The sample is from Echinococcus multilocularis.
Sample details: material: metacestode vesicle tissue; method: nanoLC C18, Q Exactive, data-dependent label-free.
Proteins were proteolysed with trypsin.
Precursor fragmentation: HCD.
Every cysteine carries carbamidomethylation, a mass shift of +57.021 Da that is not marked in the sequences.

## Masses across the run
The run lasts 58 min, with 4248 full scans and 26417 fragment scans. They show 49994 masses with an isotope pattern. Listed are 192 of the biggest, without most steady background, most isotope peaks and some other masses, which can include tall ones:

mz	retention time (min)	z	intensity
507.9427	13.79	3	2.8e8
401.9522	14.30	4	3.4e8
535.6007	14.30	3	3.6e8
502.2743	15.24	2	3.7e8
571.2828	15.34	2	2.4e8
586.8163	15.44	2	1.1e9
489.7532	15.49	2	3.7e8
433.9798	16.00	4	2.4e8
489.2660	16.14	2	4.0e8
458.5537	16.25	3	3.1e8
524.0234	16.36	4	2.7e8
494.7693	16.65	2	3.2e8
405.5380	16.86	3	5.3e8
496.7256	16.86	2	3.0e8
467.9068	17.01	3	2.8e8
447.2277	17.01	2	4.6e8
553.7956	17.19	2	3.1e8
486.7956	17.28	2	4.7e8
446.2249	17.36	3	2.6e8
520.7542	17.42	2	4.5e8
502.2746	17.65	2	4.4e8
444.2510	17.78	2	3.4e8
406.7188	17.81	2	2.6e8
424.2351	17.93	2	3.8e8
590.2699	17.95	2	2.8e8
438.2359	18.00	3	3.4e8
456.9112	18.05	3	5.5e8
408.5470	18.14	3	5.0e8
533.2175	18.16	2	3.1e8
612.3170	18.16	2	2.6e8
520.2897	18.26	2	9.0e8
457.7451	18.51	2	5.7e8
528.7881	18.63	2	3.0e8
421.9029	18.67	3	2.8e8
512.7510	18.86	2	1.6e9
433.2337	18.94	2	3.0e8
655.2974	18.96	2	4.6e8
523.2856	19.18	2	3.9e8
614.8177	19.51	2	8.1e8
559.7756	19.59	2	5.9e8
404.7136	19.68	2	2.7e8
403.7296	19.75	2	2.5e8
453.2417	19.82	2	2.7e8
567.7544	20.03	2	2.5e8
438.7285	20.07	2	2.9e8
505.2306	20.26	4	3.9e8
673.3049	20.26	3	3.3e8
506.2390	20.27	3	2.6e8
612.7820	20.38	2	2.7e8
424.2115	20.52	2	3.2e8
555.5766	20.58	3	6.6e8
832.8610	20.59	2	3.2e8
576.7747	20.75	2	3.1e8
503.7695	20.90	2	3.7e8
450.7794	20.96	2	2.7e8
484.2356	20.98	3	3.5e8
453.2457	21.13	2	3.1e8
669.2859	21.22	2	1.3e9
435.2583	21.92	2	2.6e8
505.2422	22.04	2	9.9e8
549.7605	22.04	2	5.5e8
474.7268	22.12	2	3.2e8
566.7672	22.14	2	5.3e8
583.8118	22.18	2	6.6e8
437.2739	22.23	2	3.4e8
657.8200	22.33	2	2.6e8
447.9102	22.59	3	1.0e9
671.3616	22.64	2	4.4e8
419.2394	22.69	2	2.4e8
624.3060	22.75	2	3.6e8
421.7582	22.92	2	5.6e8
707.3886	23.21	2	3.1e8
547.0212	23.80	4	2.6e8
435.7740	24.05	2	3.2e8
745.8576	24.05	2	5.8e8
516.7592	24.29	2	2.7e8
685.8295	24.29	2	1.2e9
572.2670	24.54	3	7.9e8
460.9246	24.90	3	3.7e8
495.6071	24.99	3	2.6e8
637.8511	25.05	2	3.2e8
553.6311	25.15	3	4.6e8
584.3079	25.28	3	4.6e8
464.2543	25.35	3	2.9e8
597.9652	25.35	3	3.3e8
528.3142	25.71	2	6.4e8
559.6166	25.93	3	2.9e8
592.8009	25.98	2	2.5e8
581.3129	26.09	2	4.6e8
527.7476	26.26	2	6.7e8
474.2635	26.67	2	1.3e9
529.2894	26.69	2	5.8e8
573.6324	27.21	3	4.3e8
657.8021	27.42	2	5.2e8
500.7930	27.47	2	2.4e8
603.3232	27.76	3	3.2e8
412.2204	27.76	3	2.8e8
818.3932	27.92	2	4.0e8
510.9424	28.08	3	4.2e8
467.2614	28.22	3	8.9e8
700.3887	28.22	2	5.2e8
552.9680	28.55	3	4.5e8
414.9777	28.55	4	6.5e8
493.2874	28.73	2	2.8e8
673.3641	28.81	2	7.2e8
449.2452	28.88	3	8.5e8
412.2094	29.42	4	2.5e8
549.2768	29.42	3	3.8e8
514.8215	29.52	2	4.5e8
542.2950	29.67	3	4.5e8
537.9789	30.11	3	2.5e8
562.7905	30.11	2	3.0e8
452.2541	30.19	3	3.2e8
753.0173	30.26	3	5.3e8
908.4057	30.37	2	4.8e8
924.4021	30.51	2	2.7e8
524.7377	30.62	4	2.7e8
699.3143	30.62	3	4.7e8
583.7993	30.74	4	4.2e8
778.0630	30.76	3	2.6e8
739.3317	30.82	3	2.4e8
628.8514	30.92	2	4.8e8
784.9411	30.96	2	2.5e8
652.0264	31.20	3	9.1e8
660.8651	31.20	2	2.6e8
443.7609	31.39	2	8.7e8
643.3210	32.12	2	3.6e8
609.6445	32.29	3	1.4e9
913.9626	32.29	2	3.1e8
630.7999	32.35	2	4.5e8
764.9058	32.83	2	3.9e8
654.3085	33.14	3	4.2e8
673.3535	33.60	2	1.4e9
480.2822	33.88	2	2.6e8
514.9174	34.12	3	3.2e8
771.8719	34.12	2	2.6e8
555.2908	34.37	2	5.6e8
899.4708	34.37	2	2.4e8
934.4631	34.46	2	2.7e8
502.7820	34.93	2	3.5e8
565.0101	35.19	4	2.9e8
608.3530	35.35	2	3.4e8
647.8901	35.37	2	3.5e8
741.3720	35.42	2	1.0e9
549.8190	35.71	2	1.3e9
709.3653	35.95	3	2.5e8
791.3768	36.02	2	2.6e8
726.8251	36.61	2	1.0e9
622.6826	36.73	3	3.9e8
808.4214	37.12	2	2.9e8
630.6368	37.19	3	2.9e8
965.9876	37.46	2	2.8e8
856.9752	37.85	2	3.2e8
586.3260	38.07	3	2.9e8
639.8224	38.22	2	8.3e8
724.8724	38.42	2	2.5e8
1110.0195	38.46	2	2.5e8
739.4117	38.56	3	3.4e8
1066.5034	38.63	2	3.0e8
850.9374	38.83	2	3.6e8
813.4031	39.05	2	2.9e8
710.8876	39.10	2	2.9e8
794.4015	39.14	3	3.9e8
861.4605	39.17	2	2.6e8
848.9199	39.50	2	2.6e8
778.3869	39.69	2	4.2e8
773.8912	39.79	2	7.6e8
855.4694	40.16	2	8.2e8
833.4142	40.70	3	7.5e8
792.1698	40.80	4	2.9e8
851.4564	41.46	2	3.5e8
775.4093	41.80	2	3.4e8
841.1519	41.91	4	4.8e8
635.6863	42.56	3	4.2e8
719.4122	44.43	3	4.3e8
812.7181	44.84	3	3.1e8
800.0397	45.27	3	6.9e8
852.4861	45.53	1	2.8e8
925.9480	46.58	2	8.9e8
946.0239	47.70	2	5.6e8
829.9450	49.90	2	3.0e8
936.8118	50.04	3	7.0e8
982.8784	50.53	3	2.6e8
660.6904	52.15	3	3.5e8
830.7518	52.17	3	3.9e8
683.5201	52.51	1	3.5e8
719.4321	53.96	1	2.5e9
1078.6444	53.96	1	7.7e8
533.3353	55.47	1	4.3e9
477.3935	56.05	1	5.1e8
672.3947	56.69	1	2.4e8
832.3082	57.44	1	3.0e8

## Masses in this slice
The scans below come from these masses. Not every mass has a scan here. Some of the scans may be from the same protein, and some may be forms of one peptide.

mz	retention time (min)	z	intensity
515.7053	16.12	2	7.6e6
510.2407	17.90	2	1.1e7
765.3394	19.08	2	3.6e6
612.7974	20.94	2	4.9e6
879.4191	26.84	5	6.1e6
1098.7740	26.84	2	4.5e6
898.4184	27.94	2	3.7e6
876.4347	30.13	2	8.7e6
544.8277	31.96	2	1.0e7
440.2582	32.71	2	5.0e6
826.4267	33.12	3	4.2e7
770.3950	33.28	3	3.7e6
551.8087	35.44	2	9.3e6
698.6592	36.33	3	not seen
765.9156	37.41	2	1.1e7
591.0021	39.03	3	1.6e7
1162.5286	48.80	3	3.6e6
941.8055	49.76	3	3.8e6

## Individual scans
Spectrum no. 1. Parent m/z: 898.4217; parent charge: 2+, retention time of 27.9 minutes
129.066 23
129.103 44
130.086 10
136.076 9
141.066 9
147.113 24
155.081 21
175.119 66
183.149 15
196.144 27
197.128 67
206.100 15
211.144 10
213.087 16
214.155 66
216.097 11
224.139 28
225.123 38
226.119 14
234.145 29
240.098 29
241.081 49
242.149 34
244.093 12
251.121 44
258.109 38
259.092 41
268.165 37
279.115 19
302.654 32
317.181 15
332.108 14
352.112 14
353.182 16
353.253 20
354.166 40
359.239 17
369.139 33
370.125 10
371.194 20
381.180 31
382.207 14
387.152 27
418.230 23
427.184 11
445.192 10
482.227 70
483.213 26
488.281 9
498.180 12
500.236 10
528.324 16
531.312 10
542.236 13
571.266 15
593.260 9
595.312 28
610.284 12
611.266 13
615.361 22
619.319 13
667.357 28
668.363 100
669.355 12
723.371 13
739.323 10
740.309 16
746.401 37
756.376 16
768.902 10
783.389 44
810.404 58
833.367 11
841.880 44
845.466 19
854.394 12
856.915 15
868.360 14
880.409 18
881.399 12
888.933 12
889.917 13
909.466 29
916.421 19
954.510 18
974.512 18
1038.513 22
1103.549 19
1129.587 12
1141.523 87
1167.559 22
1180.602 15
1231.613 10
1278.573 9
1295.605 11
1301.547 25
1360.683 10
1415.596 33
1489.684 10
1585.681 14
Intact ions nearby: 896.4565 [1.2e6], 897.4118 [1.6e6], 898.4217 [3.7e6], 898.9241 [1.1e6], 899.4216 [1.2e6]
Possible identities:
1. LPGINCPQCHMEALR (confidence 0.99)
Fragment annotation:
y(9) 1141.52
y(1) 175.12
y(14)++ 841.88
b(3) 268.17
y(11) 1415.60
y(10) 1301.55
y(7) 916.42
y(3) 359.24
y(6) 756.38
a(2) 183.15
y(9)++ 571.27
y(13) 1585.68
precursor-NH3++ 889.92
y(5) 619.32
y(14)-NH3++ 833.37
b(2) 211.14
y(4) 488.28
Looks chimeric with: QLEEQEEVSQLTM[Oxidation]SK/2 at m/z 897.92, with y(1) 147.11, y(2) 234.15, b(2) 242.15, b(3) 371.19, y(3) 381.18, y(4) 482.23, b(4) 500.24, y(5) 595.31, y(6) 723.37, y(7) 810.40, y(8) 909.47, y(9) 1038.51, y(10) 1167.56, y(11) 1295.61

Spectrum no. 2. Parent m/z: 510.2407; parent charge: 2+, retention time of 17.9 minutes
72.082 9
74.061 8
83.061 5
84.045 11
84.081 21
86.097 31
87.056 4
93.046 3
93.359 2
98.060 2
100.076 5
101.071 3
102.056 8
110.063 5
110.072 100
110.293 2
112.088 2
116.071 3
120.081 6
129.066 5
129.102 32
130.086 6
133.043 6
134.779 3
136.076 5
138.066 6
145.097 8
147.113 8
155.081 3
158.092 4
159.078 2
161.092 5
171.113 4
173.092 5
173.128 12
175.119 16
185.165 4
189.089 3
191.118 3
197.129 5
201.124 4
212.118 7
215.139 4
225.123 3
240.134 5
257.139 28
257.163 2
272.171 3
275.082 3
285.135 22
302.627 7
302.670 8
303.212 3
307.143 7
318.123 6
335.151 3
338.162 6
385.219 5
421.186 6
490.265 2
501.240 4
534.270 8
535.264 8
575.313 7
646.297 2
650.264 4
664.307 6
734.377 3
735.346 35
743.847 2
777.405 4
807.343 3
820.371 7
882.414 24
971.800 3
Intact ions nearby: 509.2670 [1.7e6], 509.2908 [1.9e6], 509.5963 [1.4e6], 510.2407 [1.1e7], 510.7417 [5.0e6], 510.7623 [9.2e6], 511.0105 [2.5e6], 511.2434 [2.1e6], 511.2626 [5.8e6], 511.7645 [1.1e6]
Possible identities:
1. HFAESLCR (confidence 0.99)
Fragment annotation:
immonium H 110.07
y(6) 735.35
immonium L/I 86.10
a(2) 257.14
y(7) 882.41
b(2) 285.14
y(1) 175.12
SL-CO internal 173.13
immonium E-H2O 84.05
y(4) 535.26
immonium E 102.06
immonium F 120.08
y(2)-NH3 318.12
y(5) 664.31
immonium C(cam) 133.04
b(3)-H2O 338.16
SL internal 201.12
y(1)-NH3 158.09
precursor-H2O++ 501.24
y(2) 335.15
y(5)-H2O 646.30
immonium R-NH3 112.09

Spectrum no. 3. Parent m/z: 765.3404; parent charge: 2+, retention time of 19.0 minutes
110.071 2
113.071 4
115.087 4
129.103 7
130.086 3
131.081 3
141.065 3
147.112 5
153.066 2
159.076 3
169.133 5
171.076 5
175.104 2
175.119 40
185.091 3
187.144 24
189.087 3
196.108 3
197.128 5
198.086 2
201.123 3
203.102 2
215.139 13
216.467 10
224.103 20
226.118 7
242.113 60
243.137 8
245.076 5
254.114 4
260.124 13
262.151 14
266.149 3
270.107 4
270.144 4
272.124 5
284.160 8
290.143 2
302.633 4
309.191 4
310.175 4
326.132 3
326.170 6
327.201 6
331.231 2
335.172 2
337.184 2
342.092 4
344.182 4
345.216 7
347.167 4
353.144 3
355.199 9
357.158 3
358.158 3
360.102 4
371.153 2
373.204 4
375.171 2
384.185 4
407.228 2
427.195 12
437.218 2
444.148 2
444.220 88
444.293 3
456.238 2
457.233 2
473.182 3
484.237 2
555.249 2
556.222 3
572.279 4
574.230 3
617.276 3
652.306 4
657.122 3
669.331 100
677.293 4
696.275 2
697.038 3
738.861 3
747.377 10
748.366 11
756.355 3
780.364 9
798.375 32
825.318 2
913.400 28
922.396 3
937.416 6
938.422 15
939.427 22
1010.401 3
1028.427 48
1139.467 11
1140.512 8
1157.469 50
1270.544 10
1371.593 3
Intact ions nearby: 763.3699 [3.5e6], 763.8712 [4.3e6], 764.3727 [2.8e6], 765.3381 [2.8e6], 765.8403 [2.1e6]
Possible identities:
1. ASTLEDDEPQPGDR (confidence 0.99)
Fragment annotation:
y(6) 669.33
y(4) 444.22
b(3)-H2O 242.11
y(10) 1157.47
y(9) 1028.43
y(1) 175.12
y(7) 798.38
y(8) 913.40
TL-CO internal 187.14
b(3) 260.12
TL internal 215.14
y(4)-NH3 427.20
y(10)-H2O 1139.47
y(11) 1270.54
y(7)-H2O 780.36
b(4)-H2O 355.20
PQ internal 226.12
a(4) 345.22
TLE-H2O internal 326.17
TL-H2O internal 197.13
ST-H2O internal 171.08
ED internal 245.08
y(3) 347.17
EDD internal 360.10
b(4) 373.20
y(5) 572.28
TLE internal 344.18
y(6)-NH3 652.31
PGD internal 270.11
y(12)-H2O++ 677.29
EDD-H2O internal 342.09
LED internal 358.16
ST internal 189.09
a(2) 131.08
b(2)-H2O 141.07
b(2) 159.08
y(12) 1371.59
b(6) 617.28
y(2) 290.14
b(5)-H2O 484.24
y(5)-NH3 555.25

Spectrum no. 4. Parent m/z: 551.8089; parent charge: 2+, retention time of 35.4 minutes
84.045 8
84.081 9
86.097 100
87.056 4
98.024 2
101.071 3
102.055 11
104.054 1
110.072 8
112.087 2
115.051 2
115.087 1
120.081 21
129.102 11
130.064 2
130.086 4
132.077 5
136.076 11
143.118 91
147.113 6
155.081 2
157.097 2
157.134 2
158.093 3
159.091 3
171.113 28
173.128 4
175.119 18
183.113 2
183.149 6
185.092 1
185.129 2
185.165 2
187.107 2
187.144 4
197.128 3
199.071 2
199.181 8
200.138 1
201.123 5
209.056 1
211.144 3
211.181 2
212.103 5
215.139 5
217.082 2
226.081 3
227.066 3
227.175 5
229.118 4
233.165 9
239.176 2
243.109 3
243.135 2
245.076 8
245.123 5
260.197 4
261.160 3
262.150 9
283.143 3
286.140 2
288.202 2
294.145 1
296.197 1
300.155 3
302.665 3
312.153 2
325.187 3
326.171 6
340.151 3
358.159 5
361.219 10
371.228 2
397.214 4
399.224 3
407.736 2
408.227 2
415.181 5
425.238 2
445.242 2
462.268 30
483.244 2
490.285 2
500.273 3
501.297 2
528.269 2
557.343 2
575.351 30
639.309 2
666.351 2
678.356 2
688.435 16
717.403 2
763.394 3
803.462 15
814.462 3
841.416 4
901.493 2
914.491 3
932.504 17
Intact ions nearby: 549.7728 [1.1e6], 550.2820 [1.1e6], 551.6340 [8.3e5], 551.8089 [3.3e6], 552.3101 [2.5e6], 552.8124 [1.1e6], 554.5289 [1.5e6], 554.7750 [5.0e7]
Possible identities:
1. GIEDLLTVSR (confidence 0.99)
Fragment annotation:
immonium L/I 86.10
a(2) 143.12
y(5) 575.35
y(4) 462.27
b(2) 171.11
y(1) 175.12
y(8) 932.50
y(6) 688.44
y(7) 803.46
immonium E 102.06
y(3) 361.22
y(2) 262.15
LL-CO internal 199.18
ED internal 245.08
immonium E-H2O 84.05
TV internal 201.12
y(2)-NH3 245.12
b(4) 415.18
LT internal 215.14
LL internal 227.18
IED internal 358.16
DL internal 229.12
LT-CO internal 187.14
TV-CO internal 173.13
ED-H2O internal 227.07
y(8)-H2O 914.49
b(3) 300.16
LT-H2O internal 197.13
a(5) 500.27
IED-H2O internal 340.15
y(1)-NH3 158.09
immonium R-NH3 112.09
TV-H2O internal 183.11
VS internal 187.11
b(5) 528.27
IE internal 243.14
ED-CO internal 217.08
y(5)-H2O 557.34
y(4)-NH3 445.24
Looks chimeric with: NQPIDAISPNLTELK/3 at m/z 551.63, with y(1) 147.11, b(2) 243.11, y(2) 260.20, y(4) 490.29, b(6) 639.31, y(7) 814.46, y(8) 901.49

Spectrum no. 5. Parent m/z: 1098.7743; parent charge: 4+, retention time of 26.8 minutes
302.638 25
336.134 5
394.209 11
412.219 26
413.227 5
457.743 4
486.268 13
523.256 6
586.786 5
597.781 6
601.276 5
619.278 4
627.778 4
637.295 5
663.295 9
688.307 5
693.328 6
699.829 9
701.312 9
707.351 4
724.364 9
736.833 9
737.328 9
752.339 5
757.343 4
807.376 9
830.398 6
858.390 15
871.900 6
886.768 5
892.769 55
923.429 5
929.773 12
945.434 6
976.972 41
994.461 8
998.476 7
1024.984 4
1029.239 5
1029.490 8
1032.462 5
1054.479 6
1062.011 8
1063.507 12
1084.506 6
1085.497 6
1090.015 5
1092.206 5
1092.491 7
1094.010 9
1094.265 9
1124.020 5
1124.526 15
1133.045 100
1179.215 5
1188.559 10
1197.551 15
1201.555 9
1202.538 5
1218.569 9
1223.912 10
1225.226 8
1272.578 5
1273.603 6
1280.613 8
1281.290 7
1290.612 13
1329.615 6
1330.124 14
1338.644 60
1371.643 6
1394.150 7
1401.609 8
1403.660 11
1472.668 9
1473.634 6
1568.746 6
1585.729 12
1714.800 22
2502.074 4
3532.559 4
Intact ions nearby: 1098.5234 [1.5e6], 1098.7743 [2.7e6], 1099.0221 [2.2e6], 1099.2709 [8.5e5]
Possible identities:
1. FMGSQGIHSQQAEAIEPGKEPSQPIETNPEEEQGSRPVDR at M+2 (confidence 0.99)
Fragment annotation:
y(20)++ 1133.05
y(24)++ 1338.64
y(24)+++ 892.77
y(17)++ 976.97
EPGK internal 412.22
b(16) 1714.80
y(21)++ 1197.55
b(8) 858.39
y(20)-NH3++ 1124.53
y(24)-NH3++ 1330.12
y(4) 486.27
b(15) 1585.73
b(20)++ 1063.51
y(21)-H2O++ 1188.56
y(33)+++ 1223.91
b(13)++ 701.31
precursor-NH3++++ isotope 1094.27
y(12)++ 699.83
b(14)++ isotope 737.33
b(14) 1472.67
y(14)++ 807.38
b(14)++ 736.83
precursor-NH3++++ 1094.01
b(11) 1201.56
y(35)+++ 1280.61
b(13) 1401.61
y(25)-H2O++ 1394.15
y(24)-H2O++ 1329.62
y(19)++ 1084.51
b(20)-H2O++ 1054.48
a(8) 830.40
b(9) 945.43
y(15)++ 871.90
b(15)-NH3 1568.75
y(20)-H2O++ 1124.02
b(12) 1272.58
y(10)++ 586.79
b(11)++ 601.28
b(3) 336.13
b(12)-H2O++ 627.78
y(8)++ 457.74

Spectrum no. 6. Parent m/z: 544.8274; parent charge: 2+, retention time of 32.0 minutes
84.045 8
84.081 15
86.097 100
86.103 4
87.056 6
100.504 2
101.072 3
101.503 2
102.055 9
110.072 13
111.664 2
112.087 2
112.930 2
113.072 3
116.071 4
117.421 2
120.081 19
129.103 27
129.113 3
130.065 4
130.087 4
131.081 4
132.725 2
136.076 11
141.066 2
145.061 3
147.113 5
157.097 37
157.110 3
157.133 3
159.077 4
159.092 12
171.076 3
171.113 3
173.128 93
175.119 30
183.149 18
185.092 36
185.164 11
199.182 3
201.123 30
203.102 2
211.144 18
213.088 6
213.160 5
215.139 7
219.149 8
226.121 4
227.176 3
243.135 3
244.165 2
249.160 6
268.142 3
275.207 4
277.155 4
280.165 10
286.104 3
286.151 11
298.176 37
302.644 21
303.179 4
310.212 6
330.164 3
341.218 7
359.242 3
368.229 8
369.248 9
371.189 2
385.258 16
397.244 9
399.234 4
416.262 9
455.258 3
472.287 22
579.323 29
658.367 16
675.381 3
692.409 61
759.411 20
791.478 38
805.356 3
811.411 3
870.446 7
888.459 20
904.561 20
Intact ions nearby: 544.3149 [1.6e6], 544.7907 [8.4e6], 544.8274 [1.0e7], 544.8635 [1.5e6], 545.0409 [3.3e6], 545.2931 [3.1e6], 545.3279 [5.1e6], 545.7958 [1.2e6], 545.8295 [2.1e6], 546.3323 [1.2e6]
Possible identities:
1. SPLVIYIQR (confidence 0.99)
Fragment annotation:
immonium L/I 86.10
y(5) 692.41
y(6) 791.48
a(2) 157.10
b(3) 298.18
b(2) 185.09
y(1) 175.12
y(4) 579.32
y(7) 904.56
PL internal 211.14
PL-CO internal 183.15
immonium Y 136.08
LV-CO internal 185.16
y(2)-NH3 286.15
b(3)-H2O 280.17
a(4) 369.25
b(4) 397.24
y(3) 416.26
immonium Q-NH3 84.05
PLV internal 310.21
IY-CO internal 249.16
LV internal 213.16
y(3)-NH3 399.23
y(2) 303.18
IY internal 277.16
immonium R 129.11
y(1)-H2O 157.11
y(5)-NH3 675.38
immonium Q 101.07
immonium R-NH3 112.09

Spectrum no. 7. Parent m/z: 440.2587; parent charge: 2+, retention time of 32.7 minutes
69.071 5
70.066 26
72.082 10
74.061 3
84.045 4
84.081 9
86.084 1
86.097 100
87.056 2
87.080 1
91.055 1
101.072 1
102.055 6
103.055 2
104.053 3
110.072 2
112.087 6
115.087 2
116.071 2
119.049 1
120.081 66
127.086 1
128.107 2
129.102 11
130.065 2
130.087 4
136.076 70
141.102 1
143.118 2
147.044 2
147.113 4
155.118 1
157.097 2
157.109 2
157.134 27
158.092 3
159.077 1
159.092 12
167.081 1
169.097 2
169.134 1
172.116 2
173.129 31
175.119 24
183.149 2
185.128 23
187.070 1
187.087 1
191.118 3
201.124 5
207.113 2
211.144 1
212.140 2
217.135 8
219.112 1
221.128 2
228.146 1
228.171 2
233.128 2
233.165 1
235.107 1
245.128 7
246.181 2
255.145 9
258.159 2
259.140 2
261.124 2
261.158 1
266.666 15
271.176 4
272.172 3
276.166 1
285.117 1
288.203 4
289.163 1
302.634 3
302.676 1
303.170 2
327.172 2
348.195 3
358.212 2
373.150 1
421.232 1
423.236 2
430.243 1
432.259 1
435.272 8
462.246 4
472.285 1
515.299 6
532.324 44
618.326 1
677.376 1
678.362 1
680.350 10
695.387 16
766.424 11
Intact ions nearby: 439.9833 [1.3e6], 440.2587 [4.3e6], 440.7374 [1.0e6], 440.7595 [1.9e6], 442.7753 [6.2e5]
Possible identities:
1. IAYPFLR (confidence 0.99)
Fragment annotation:
immonium L/I 86.10
immonium Y 136.08
immonium F 120.08
y(4) 532.32
a(2) 157.13
immonium P 70.07
y(1) 175.12
b(2) 185.13
y(5) 695.39
y(4)++ 266.67
y(6) 766.42
PF-CO internal 217.14
y(3) 435.27
PF internal 245.13
y(4)-NH3 515.30
immonium R-NH3 112.09
y(2) 288.20
y(2)-NH3 271.18
y(1)-NH3 158.09
b(3) 348.20
YP-CO internal 233.13
PFL internal 358.21
YP internal 261.12
y(1)-H2O 157.11
AY-CO internal 207.11
FL-CO internal 233.17
y(5)-NH3 678.36
FL internal 261.16
AY internal 235.11

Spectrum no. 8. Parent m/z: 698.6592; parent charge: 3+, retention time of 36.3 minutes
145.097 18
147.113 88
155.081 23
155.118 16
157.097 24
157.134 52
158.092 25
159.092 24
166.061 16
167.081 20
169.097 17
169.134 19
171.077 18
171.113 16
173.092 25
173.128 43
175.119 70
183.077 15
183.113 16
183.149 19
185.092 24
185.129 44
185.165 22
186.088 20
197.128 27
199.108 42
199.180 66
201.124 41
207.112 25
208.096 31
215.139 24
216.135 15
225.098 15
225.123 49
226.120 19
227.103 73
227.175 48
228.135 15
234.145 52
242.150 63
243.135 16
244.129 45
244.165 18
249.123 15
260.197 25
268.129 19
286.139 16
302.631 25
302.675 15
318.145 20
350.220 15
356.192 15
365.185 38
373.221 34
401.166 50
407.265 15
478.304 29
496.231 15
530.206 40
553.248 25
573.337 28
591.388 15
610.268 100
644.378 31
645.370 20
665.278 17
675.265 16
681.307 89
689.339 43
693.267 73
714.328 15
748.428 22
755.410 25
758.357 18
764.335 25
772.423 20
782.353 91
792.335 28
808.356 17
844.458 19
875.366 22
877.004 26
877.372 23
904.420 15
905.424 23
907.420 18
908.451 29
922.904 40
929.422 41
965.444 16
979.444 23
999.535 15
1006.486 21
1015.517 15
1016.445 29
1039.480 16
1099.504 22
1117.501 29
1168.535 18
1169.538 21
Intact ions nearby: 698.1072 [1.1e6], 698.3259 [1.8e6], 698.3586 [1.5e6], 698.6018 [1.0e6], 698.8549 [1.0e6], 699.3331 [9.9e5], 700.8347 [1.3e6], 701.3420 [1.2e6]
Possible identities:
1. IAPSTDEYVTSFTAGGMMSK at M+1 (confidence 0.99)
Fragment annotation:
y(6) 610.27
y(8) 782.35
y(7) 681.31
y(1) 147.11
a(2) 157.13
y(2) 234.15
PSTD internal 401.17
b(2) 185.13
y(9) 929.42
PSTDE internal 530.21
y(3) 365.19
y(11) 1117.50
y(10) 1016.45
y(5) 553.25
AGG internal 186.09
PST-H2O internal 268.13
PST internal 286.14
y(2)-H2O 216.14
y(4) 496.23
b(7) 714.33

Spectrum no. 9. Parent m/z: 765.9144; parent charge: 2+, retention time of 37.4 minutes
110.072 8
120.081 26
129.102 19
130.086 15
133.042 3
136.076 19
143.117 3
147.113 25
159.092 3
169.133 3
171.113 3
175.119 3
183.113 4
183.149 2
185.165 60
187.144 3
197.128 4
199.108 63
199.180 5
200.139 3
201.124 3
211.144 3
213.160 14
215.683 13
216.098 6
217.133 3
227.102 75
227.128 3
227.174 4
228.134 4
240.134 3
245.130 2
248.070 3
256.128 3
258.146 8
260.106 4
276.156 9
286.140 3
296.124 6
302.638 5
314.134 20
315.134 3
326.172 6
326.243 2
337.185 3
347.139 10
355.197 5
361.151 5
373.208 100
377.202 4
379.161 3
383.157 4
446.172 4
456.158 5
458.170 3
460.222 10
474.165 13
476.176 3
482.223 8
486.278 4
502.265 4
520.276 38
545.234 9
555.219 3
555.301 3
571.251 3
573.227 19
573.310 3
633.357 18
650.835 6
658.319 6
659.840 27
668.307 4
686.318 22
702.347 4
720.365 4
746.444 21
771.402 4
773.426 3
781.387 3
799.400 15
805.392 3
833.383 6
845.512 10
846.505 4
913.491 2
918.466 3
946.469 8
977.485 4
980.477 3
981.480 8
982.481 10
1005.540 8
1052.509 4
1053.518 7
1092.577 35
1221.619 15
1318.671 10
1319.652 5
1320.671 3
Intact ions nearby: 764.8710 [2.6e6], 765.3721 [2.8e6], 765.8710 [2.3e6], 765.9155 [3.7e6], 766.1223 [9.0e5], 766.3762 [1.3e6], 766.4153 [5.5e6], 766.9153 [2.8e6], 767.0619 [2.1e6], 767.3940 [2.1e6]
Possible identities:
1. LVPESCVILFPEK (confidence 0.99)
Fragment annotation:
y(3) 373.21
PE internal 227.10
PE-CO internal 199.11
a(2) 185.17
y(4) 520.28
y(9) 1092.58
y(11)++ 659.84
immonium F 120.08
y(1) 147.11
b(6) 686.32
y(6) 746.44
PES internal 314.13
y(1)-H2O 129.10
y(5) 633.36
y(1)-NH3 130.09
y(10) 1221.62
b(2) 213.16
PESC internal 474.17
SCV internal 347.14
SCVI internal 460.22
y(11) 1318.67
y(7) 845.51
y(2) 276.16
y(2)-H2O 258.15
y(8) 1005.54
VPE internal 326.17
a(6) 658.32
y(11)-H2O++ 650.84
PES-H2O internal 296.12
IL-CO internal 199.18
y(3)-H2O 355.20
VP internal 197.13
b(6)-H2O 668.31
CV internal 260.11
IL internal 227.17
y(4)-H2O 502.27
CVIL internal 486.28
immonium C(cam) 133.04
SC internal 248.07
VP-CO internal 169.13
FP-CO internal 217.13
VIL internal 326.24
FP internal 245.13

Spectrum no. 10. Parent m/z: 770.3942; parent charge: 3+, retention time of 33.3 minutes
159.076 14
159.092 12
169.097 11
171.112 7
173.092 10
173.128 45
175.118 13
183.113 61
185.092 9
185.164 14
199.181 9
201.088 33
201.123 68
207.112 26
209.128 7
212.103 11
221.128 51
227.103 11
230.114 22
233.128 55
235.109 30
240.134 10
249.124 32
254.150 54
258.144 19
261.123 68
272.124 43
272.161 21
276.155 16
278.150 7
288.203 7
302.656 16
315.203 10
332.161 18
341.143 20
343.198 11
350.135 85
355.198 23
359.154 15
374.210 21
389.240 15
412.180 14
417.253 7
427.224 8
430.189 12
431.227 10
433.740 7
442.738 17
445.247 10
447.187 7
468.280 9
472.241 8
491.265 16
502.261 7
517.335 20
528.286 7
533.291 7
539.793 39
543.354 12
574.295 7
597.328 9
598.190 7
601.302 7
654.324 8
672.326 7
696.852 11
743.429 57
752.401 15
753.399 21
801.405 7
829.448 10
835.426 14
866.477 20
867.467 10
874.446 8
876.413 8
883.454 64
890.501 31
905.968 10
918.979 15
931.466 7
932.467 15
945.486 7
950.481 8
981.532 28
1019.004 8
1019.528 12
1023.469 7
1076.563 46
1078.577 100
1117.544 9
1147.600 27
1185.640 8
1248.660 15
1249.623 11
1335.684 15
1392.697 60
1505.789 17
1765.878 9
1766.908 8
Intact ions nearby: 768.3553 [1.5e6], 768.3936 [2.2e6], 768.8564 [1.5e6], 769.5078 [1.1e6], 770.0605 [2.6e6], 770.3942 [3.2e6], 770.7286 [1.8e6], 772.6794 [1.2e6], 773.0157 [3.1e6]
Possible identities:
1. LSAAEAPYIGSTAGEFPEKIEK at M+1 (confidence 0.99)
Fragment annotation:
b(2) 201.12
y(16)++ 883.45
b(2)-H2O 183.11
y(13) 1392.70
y(6) 743.43
b(3)-H2O 254.15
y(9) 1076.56
a(2) 173.13
AAE internal 272.12
y(7) 890.50
y(10) 1147.60
PEK internal 355.20
SAA internal 230.11
b(3) 272.16
y(14)++ 753.40
PYI internal 374.21
y(4) 517.34
y(2)-H2O 258.14
APY internal 332.16
y(14) 1505.79
y(2) 276.16
SAAE internal 359.15
y(11) 1248.66
y(17)++ 918.98
y(12) 1335.68
y(3) 389.24
y(8) 1019.53
SAA-H2O internal 212.10
y(13)++ 696.85
b(4) 343.20
a(4) 315.20
APYI internal 445.25
PYIG internal 431.23
PEKI internal 468.28
PEKIE internal 597.33
b(5) 472.24
y(16)-H2O++ 874.45
y(19)++ 1019.00

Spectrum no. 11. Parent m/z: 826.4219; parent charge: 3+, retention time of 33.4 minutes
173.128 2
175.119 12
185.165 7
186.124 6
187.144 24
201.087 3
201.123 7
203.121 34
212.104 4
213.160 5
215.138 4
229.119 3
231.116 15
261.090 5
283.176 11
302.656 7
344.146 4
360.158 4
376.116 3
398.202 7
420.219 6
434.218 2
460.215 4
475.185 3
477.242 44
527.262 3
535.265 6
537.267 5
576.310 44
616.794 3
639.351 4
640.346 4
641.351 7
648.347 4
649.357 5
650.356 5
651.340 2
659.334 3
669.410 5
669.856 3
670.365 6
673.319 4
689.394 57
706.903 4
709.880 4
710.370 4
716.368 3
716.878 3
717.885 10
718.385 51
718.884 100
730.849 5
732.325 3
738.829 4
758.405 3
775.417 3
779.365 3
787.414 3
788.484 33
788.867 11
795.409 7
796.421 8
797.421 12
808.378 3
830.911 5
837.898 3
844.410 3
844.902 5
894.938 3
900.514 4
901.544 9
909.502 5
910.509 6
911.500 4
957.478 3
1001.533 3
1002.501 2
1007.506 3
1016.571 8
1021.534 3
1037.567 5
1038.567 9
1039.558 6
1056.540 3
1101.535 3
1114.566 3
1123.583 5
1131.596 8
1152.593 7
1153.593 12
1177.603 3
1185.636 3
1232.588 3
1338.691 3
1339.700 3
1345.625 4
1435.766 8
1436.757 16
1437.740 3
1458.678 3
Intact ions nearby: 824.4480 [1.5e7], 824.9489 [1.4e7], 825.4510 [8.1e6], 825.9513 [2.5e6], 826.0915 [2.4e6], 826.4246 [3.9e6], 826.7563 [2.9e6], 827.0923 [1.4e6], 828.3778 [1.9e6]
Possible identities: unidentified

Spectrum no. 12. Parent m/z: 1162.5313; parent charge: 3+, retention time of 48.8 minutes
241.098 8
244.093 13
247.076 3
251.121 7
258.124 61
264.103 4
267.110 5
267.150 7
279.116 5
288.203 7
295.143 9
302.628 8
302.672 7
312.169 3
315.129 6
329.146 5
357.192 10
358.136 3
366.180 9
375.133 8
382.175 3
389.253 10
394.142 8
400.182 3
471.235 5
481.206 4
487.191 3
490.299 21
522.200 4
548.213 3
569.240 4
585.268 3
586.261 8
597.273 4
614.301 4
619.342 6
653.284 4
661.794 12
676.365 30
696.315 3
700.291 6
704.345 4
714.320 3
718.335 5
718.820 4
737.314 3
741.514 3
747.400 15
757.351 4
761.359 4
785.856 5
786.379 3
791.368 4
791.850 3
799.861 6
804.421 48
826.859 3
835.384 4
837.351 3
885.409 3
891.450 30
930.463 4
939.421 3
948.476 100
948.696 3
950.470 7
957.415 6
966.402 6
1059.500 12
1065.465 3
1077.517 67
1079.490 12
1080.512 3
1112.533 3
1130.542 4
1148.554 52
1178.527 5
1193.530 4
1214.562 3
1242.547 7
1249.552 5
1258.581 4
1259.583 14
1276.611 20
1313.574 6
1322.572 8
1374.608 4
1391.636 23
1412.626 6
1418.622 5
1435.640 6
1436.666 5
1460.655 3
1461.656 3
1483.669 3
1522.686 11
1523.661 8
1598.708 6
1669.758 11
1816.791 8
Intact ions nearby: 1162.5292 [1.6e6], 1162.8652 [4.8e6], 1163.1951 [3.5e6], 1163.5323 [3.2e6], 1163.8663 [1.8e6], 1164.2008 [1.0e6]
Possible identities:
1. WAVNDQQDVHELYAFFMDQAEGSGAGETTLR (confidence 0.99)
Fragment annotation:
y(10) 948.48
y(11) 1077.52
b(2) 258.12
y(12) 1148.55
y(8) 804.42
y(9) 891.45
y(6) 676.37
y(14) 1391.64
y(4) 490.30
y(13) 1276.61
y(7) 747.40
y(13)-NH3 1259.58
DQ internal 244.09
y(11)-H2O 1059.50
b(11)++ 661.79
y(15) 1522.69
b(14) 1669.76
b(3) 357.19
y(3) 389.25
FF internal 295.14
VHE internal 366.18
MDQ internal 375.13
b(11) 1322.57
b(5) 586.26
FMD internal 394.14
FF-CO internal 267.15
y(2) 288.20
FM-CO internal 251.12
DQA internal 315.13
b(8) 957.42
b(13) 1598.71
y(5) 619.34
b(13)++ 799.86
VND internal 329.15
b(12)++ 718.34
HE internal 267.11
FM internal 279.12
b(12)-NH3 1418.62
b(4) 471.24
b(10) 1193.53
y(12)-H2O 1130.54
y(14)-NH3 1374.61
b(14)++ 835.38
FMDQ internal 522.20
y(10)-H2O 930.46
b(10)++ 597.27
b(5)-NH3 569.24
b(11)-NH3++ 653.28
DVHE internal 481.21
b(6) 714.32
YAF internal 382.18
y(14)++ 696.32
NDQ internal 358.14
MD internal 247.08
AVND internal 400.18

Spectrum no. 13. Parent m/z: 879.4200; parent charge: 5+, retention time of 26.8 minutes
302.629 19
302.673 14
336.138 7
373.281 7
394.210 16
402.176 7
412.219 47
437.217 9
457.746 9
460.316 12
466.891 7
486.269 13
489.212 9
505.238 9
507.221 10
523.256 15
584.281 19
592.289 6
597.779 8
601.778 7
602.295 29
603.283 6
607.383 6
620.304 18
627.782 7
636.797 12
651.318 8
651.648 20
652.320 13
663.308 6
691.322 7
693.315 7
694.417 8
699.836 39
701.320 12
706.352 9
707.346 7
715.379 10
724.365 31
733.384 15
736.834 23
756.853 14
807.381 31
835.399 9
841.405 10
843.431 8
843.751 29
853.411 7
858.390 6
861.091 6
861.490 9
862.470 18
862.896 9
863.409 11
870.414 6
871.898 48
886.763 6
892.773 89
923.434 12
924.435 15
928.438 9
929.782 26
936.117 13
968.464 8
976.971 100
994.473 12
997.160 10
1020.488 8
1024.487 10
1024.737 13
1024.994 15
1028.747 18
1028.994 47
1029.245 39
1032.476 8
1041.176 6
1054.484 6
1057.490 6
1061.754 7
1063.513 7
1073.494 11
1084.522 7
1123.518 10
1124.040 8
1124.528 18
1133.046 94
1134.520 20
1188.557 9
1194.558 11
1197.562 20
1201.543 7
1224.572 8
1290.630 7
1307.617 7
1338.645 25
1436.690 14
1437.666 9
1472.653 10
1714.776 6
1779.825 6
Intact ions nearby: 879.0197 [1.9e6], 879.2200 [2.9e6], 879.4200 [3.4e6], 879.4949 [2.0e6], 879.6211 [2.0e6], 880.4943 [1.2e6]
Possible identities:
1. FMGSQGIHSQQAEAIEPGKEPSQPIETNPEEEQGSRPVDR at M+3 (confidence 0.99)
Fragment annotation:
y(17)++ 976.97
y(20)++ 1133.05
y(24)+++ 892.77
y(15)++ 871.90
EPGK internal 412.22
y(12)++ 699.84
y(14)++ 807.38
y(24)++ 1338.65
b(14)++ 736.83
y(17)+++ 651.65
y(21)++ 1197.56
y(20)-NH3++ 1124.53
y(13)++ 756.85
y(4) 486.27
b(13)++ 701.32
b(12)++ 636.80
b(10) 1073.49
y(22)+++ 841.41
b(14) 1472.65
y(27)+++ 997.16
y(8)++ 457.75
y(16)++ 928.44
y(15)-H2O++ 862.90
y(21)-H2O++ 1188.56
y(18)-NH3++ 1032.48
y(17)-NH3++ 968.46
y(20)-H2O++ 1124.04
y(11)++ 651.32
y(19)++ 1084.52
b(12)-H2O++ 627.78
b(11) 1201.54
b(3) 336.14
y(12)+++ 466.89
b(20)++ 1063.51
y(12)-NH3++ 691.32
b(8) 858.39
b(16) 1714.78
b(20)-H2O++ 1054.48

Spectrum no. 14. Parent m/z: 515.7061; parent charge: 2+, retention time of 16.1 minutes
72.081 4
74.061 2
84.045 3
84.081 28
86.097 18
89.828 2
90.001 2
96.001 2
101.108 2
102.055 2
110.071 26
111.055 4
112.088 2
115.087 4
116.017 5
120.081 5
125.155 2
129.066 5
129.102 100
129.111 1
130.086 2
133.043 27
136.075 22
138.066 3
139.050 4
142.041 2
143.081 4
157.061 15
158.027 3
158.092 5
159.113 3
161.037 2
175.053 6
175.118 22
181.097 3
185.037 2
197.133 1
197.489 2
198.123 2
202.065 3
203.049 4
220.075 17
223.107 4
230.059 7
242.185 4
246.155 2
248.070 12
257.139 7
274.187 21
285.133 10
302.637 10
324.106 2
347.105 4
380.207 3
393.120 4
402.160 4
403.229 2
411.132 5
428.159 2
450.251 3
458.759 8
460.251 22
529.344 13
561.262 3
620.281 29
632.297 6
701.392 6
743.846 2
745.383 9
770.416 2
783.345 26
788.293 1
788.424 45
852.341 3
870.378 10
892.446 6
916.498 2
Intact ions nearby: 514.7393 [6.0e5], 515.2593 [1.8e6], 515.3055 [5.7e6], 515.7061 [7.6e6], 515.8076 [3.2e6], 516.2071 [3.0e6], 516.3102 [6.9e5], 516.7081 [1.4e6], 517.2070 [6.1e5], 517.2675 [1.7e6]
Possible identities:
1. CSYCGEVR (confidence 0.99)
Fragment annotation:
y(5) 620.28
a(1) 133.04
y(6) 783.35
y(1) 175.12
immonium Y 136.08
y(4) 460.25
y(2) 274.19
a(2) 220.08
b(2) 248.07
y(7) 870.38
b(2)-H2O 230.06
b(3) 411.13
y(1)-NH3 158.09
immonium V 72.08
b(3)-H2O 393.12
immonium E-H2O 84.05
y(3) 403.23
immonium E 102.06
immonium R-NH3 112.09

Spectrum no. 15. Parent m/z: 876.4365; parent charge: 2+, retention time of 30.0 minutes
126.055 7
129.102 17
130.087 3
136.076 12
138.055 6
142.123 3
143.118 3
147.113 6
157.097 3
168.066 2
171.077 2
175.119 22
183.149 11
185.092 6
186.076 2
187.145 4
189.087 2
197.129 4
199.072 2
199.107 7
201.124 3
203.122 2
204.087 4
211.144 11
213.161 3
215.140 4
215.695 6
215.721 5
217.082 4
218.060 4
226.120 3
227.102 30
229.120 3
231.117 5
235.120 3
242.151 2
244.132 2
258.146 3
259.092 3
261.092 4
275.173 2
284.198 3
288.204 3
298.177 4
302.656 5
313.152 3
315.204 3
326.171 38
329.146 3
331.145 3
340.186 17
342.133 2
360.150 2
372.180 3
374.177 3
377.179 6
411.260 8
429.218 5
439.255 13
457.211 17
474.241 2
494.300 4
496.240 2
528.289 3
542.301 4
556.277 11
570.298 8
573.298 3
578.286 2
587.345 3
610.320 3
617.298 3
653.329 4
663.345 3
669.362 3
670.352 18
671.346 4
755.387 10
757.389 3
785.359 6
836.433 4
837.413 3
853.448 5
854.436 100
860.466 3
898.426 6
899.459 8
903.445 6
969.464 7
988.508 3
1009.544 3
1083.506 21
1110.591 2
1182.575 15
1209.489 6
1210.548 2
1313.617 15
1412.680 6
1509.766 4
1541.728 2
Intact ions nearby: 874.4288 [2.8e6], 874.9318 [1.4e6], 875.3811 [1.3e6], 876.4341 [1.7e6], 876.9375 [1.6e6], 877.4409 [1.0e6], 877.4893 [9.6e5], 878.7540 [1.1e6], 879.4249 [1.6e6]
Possible identities:
1. IPEVMVNDPSPPVSDR (confidence 0.99)
Fragment annotation:
y(8) 854.44
PEV internal 326.17
PE internal 227.10
y(1) 175.12
y(10) 1083.51
y(6) 670.35
b(3) 340.19
PEVM internal 457.21
y(12) 1313.62
y(11) 1182.58
b(4) 439.26
b(2) 211.14
a(2) 183.15
y(5)-NH3 556.28
b(5) 570.30
a(4) 411.26
PE-CO internal 199.11
y(9) 969.46
y(13) 1412.68
b(8) 898.43
PS internal 185.09
y(3) 377.18
VM internal 231.12
y(6)-NH3 653.33
y(8)-H2O 836.43
PV internal 197.13
a(5) 542.30
EV internal 229.12
y(5) 573.30
y(8)-NH3 837.41
y(7) 757.39
VND internal 329.15
b(6) 669.36
PS-CO internal 157.10
EV-CO internal 201.12
PPVSD internal 496.24
VM-CO internal 203.12
y(14) 1541.73
y(3)-NH3 360.15

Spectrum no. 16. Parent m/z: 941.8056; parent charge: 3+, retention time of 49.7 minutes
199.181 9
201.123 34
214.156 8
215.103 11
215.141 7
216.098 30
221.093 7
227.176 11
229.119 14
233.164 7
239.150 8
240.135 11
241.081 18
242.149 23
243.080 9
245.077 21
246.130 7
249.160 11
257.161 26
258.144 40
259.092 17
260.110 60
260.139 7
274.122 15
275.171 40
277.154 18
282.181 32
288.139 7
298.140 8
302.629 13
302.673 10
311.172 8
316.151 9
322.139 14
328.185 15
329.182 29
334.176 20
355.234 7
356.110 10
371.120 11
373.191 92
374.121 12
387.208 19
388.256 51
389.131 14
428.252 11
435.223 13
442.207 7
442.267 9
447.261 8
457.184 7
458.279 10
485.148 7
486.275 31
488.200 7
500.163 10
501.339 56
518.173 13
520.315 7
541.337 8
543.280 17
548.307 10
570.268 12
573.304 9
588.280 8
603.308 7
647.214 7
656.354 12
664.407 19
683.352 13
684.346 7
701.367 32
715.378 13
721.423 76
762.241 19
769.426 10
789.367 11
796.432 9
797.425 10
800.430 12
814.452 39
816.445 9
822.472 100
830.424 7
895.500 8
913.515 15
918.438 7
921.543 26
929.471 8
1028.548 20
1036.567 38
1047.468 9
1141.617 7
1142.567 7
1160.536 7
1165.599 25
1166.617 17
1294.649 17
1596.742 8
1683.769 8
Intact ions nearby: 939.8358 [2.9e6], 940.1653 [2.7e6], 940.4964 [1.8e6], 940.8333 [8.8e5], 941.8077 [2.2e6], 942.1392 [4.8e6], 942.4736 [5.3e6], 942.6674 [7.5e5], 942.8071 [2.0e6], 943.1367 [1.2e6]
Possible identities:
1. VCLISQLVDISGDEEEDVTGYLLQK (confidence 0.99)
Fragment annotation:
y(7) 822.47
b(3) 373.19
y(6) 721.42
b(2) 260.11
y(4) 501.34
y(3) 388.26
y(2)-NH3 258.14
y(2) 275.17
b(7) 814.45
y(9) 1036.57
IS internal 201.12
b(6) 701.37
b(4) 486.28
SQ internal 216.10
ISQ internal 329.18
y(2)-H2O 257.16
y(8) 921.54
y(10) 1165.60
QL internal 242.15
DE internal 245.08
GYL internal 334.18
b(9) 1028.55
y(5) 664.41
CLI internal 387.21
EE-H2O internal 241.08
YL internal 277.15
EE internal 259.09
y(11) 1294.65
CL internal 274.12
LVD internal 328.19
b(8) 913.52
DI internal 229.12
TGY internal 322.14
SGDE internal 389.13
b(6)-H2O 683.35
TGYL internal 435.22
DEE internal 374.12
VD internal 215.10
YL-CO internal 249.16
SQLV internal 428.25
LI internal 227.18
y(14)-H2O++ 789.37
b(7)-NH3 797.43
a(4) 458.28
DEE-H2O internal 356.11
b(5) 573.30
LI-CO internal 199.18
b(7)-H2O 796.43
DIS internal 316.15
LISQ internal 442.27
QL-CO internal 214.16
b(8)-H2O 895.50
GYLL internal 447.26
DIS-H2O internal 298.14
ISQ-H2O internal 311.17
b(6)-NH3 684.35
GY internal 221.09
b(10) 1141.62
LLQ internal 355.23

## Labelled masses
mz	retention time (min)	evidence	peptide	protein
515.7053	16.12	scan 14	CSYCGEVR	ubiquitinyl hydrolase 1 (A0A068XTA0)
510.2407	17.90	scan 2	HFAESLCR	ubiquitinyl hydrolase 1 (A0A068XTA0)
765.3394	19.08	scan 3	ASTLEDDEPQPGDR	Ubiquitin protein ligase BRE1 (A0A068YBV6)
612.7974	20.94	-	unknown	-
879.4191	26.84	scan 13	FMGSQGIHSQQAEAIEPGKEPSQPIETNPEEEQGSRPVDR at M+3	Ubiquitin protein ligase BRE1 (A0A068YBV6)
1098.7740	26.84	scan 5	FMGSQGIHSQQAEAIEPGKEPSQPIETNPEEEQGSRPVDR at M+2	Ubiquitin protein ligase BRE1 (A0A068YBV6)
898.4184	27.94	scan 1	LPGINCPQCHMEALR	ubiquitinyl hydrolase 1 (A0A068XTA0)
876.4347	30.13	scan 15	IPEVMVNDPSPPVSDR	ubiquitinyl hydrolase 1 (A0A068XTA0)
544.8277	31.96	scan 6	SPLVIYIQR	ubiquitinyl hydrolase 1 (A0A068XTA0)
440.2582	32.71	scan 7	IAYPFLR	ubiquitinyl hydrolase 1 (A0A068XTA0)
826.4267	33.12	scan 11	unknown	-
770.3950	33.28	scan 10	LSAAEAPYIGSTAGEFPEKIEK at M+1	Ubiquitin protein ligase BRE1 (A0A068YBV6)
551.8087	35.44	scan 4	GIEDLLTVSR	ubiquitinyl hydrolase 1 (A0A068XTA0)
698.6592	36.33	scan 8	IAPSTDEYVTSFTAGGMMSK at M+1	ubiquitinyl hydrolase 1 (A0A068XTA0)
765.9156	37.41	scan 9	LVPESCVILFPEK	ubiquitinyl hydrolase 1 (A0A068XTA0)
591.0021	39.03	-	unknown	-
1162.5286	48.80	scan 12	WAVNDQQDVHELYAFFMDQAEGSGAGETTLR	ubiquitinyl hydrolase 1 (A0A068XTA0)
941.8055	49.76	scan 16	VCLISQLVDISGDEEEDVTGYLLQK	Ubiquitin protein ligase BRE1 (A0A068YBV6)

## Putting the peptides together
- Scans 1, 2, 4, 6, 7, 8, 9, 12, 14 and 15: 10 peptides of ubiquitinyl hydrolase 1 (EmuJ_000314400, A0A068XTA0). These scans cover residues 47-53, 152-192, 257-277, 312-342, 347-354, 377-385 and 394-413 of its 588 residues.
- Scans 3, 5, 10, 13 and 16: 4 peptides of Ubiquitin protein ligase BRE1 (EmuJ_000836300, A0A068YBV6). These scans cover residues 672-711, 728-766 and 823-844 of its 858 residues.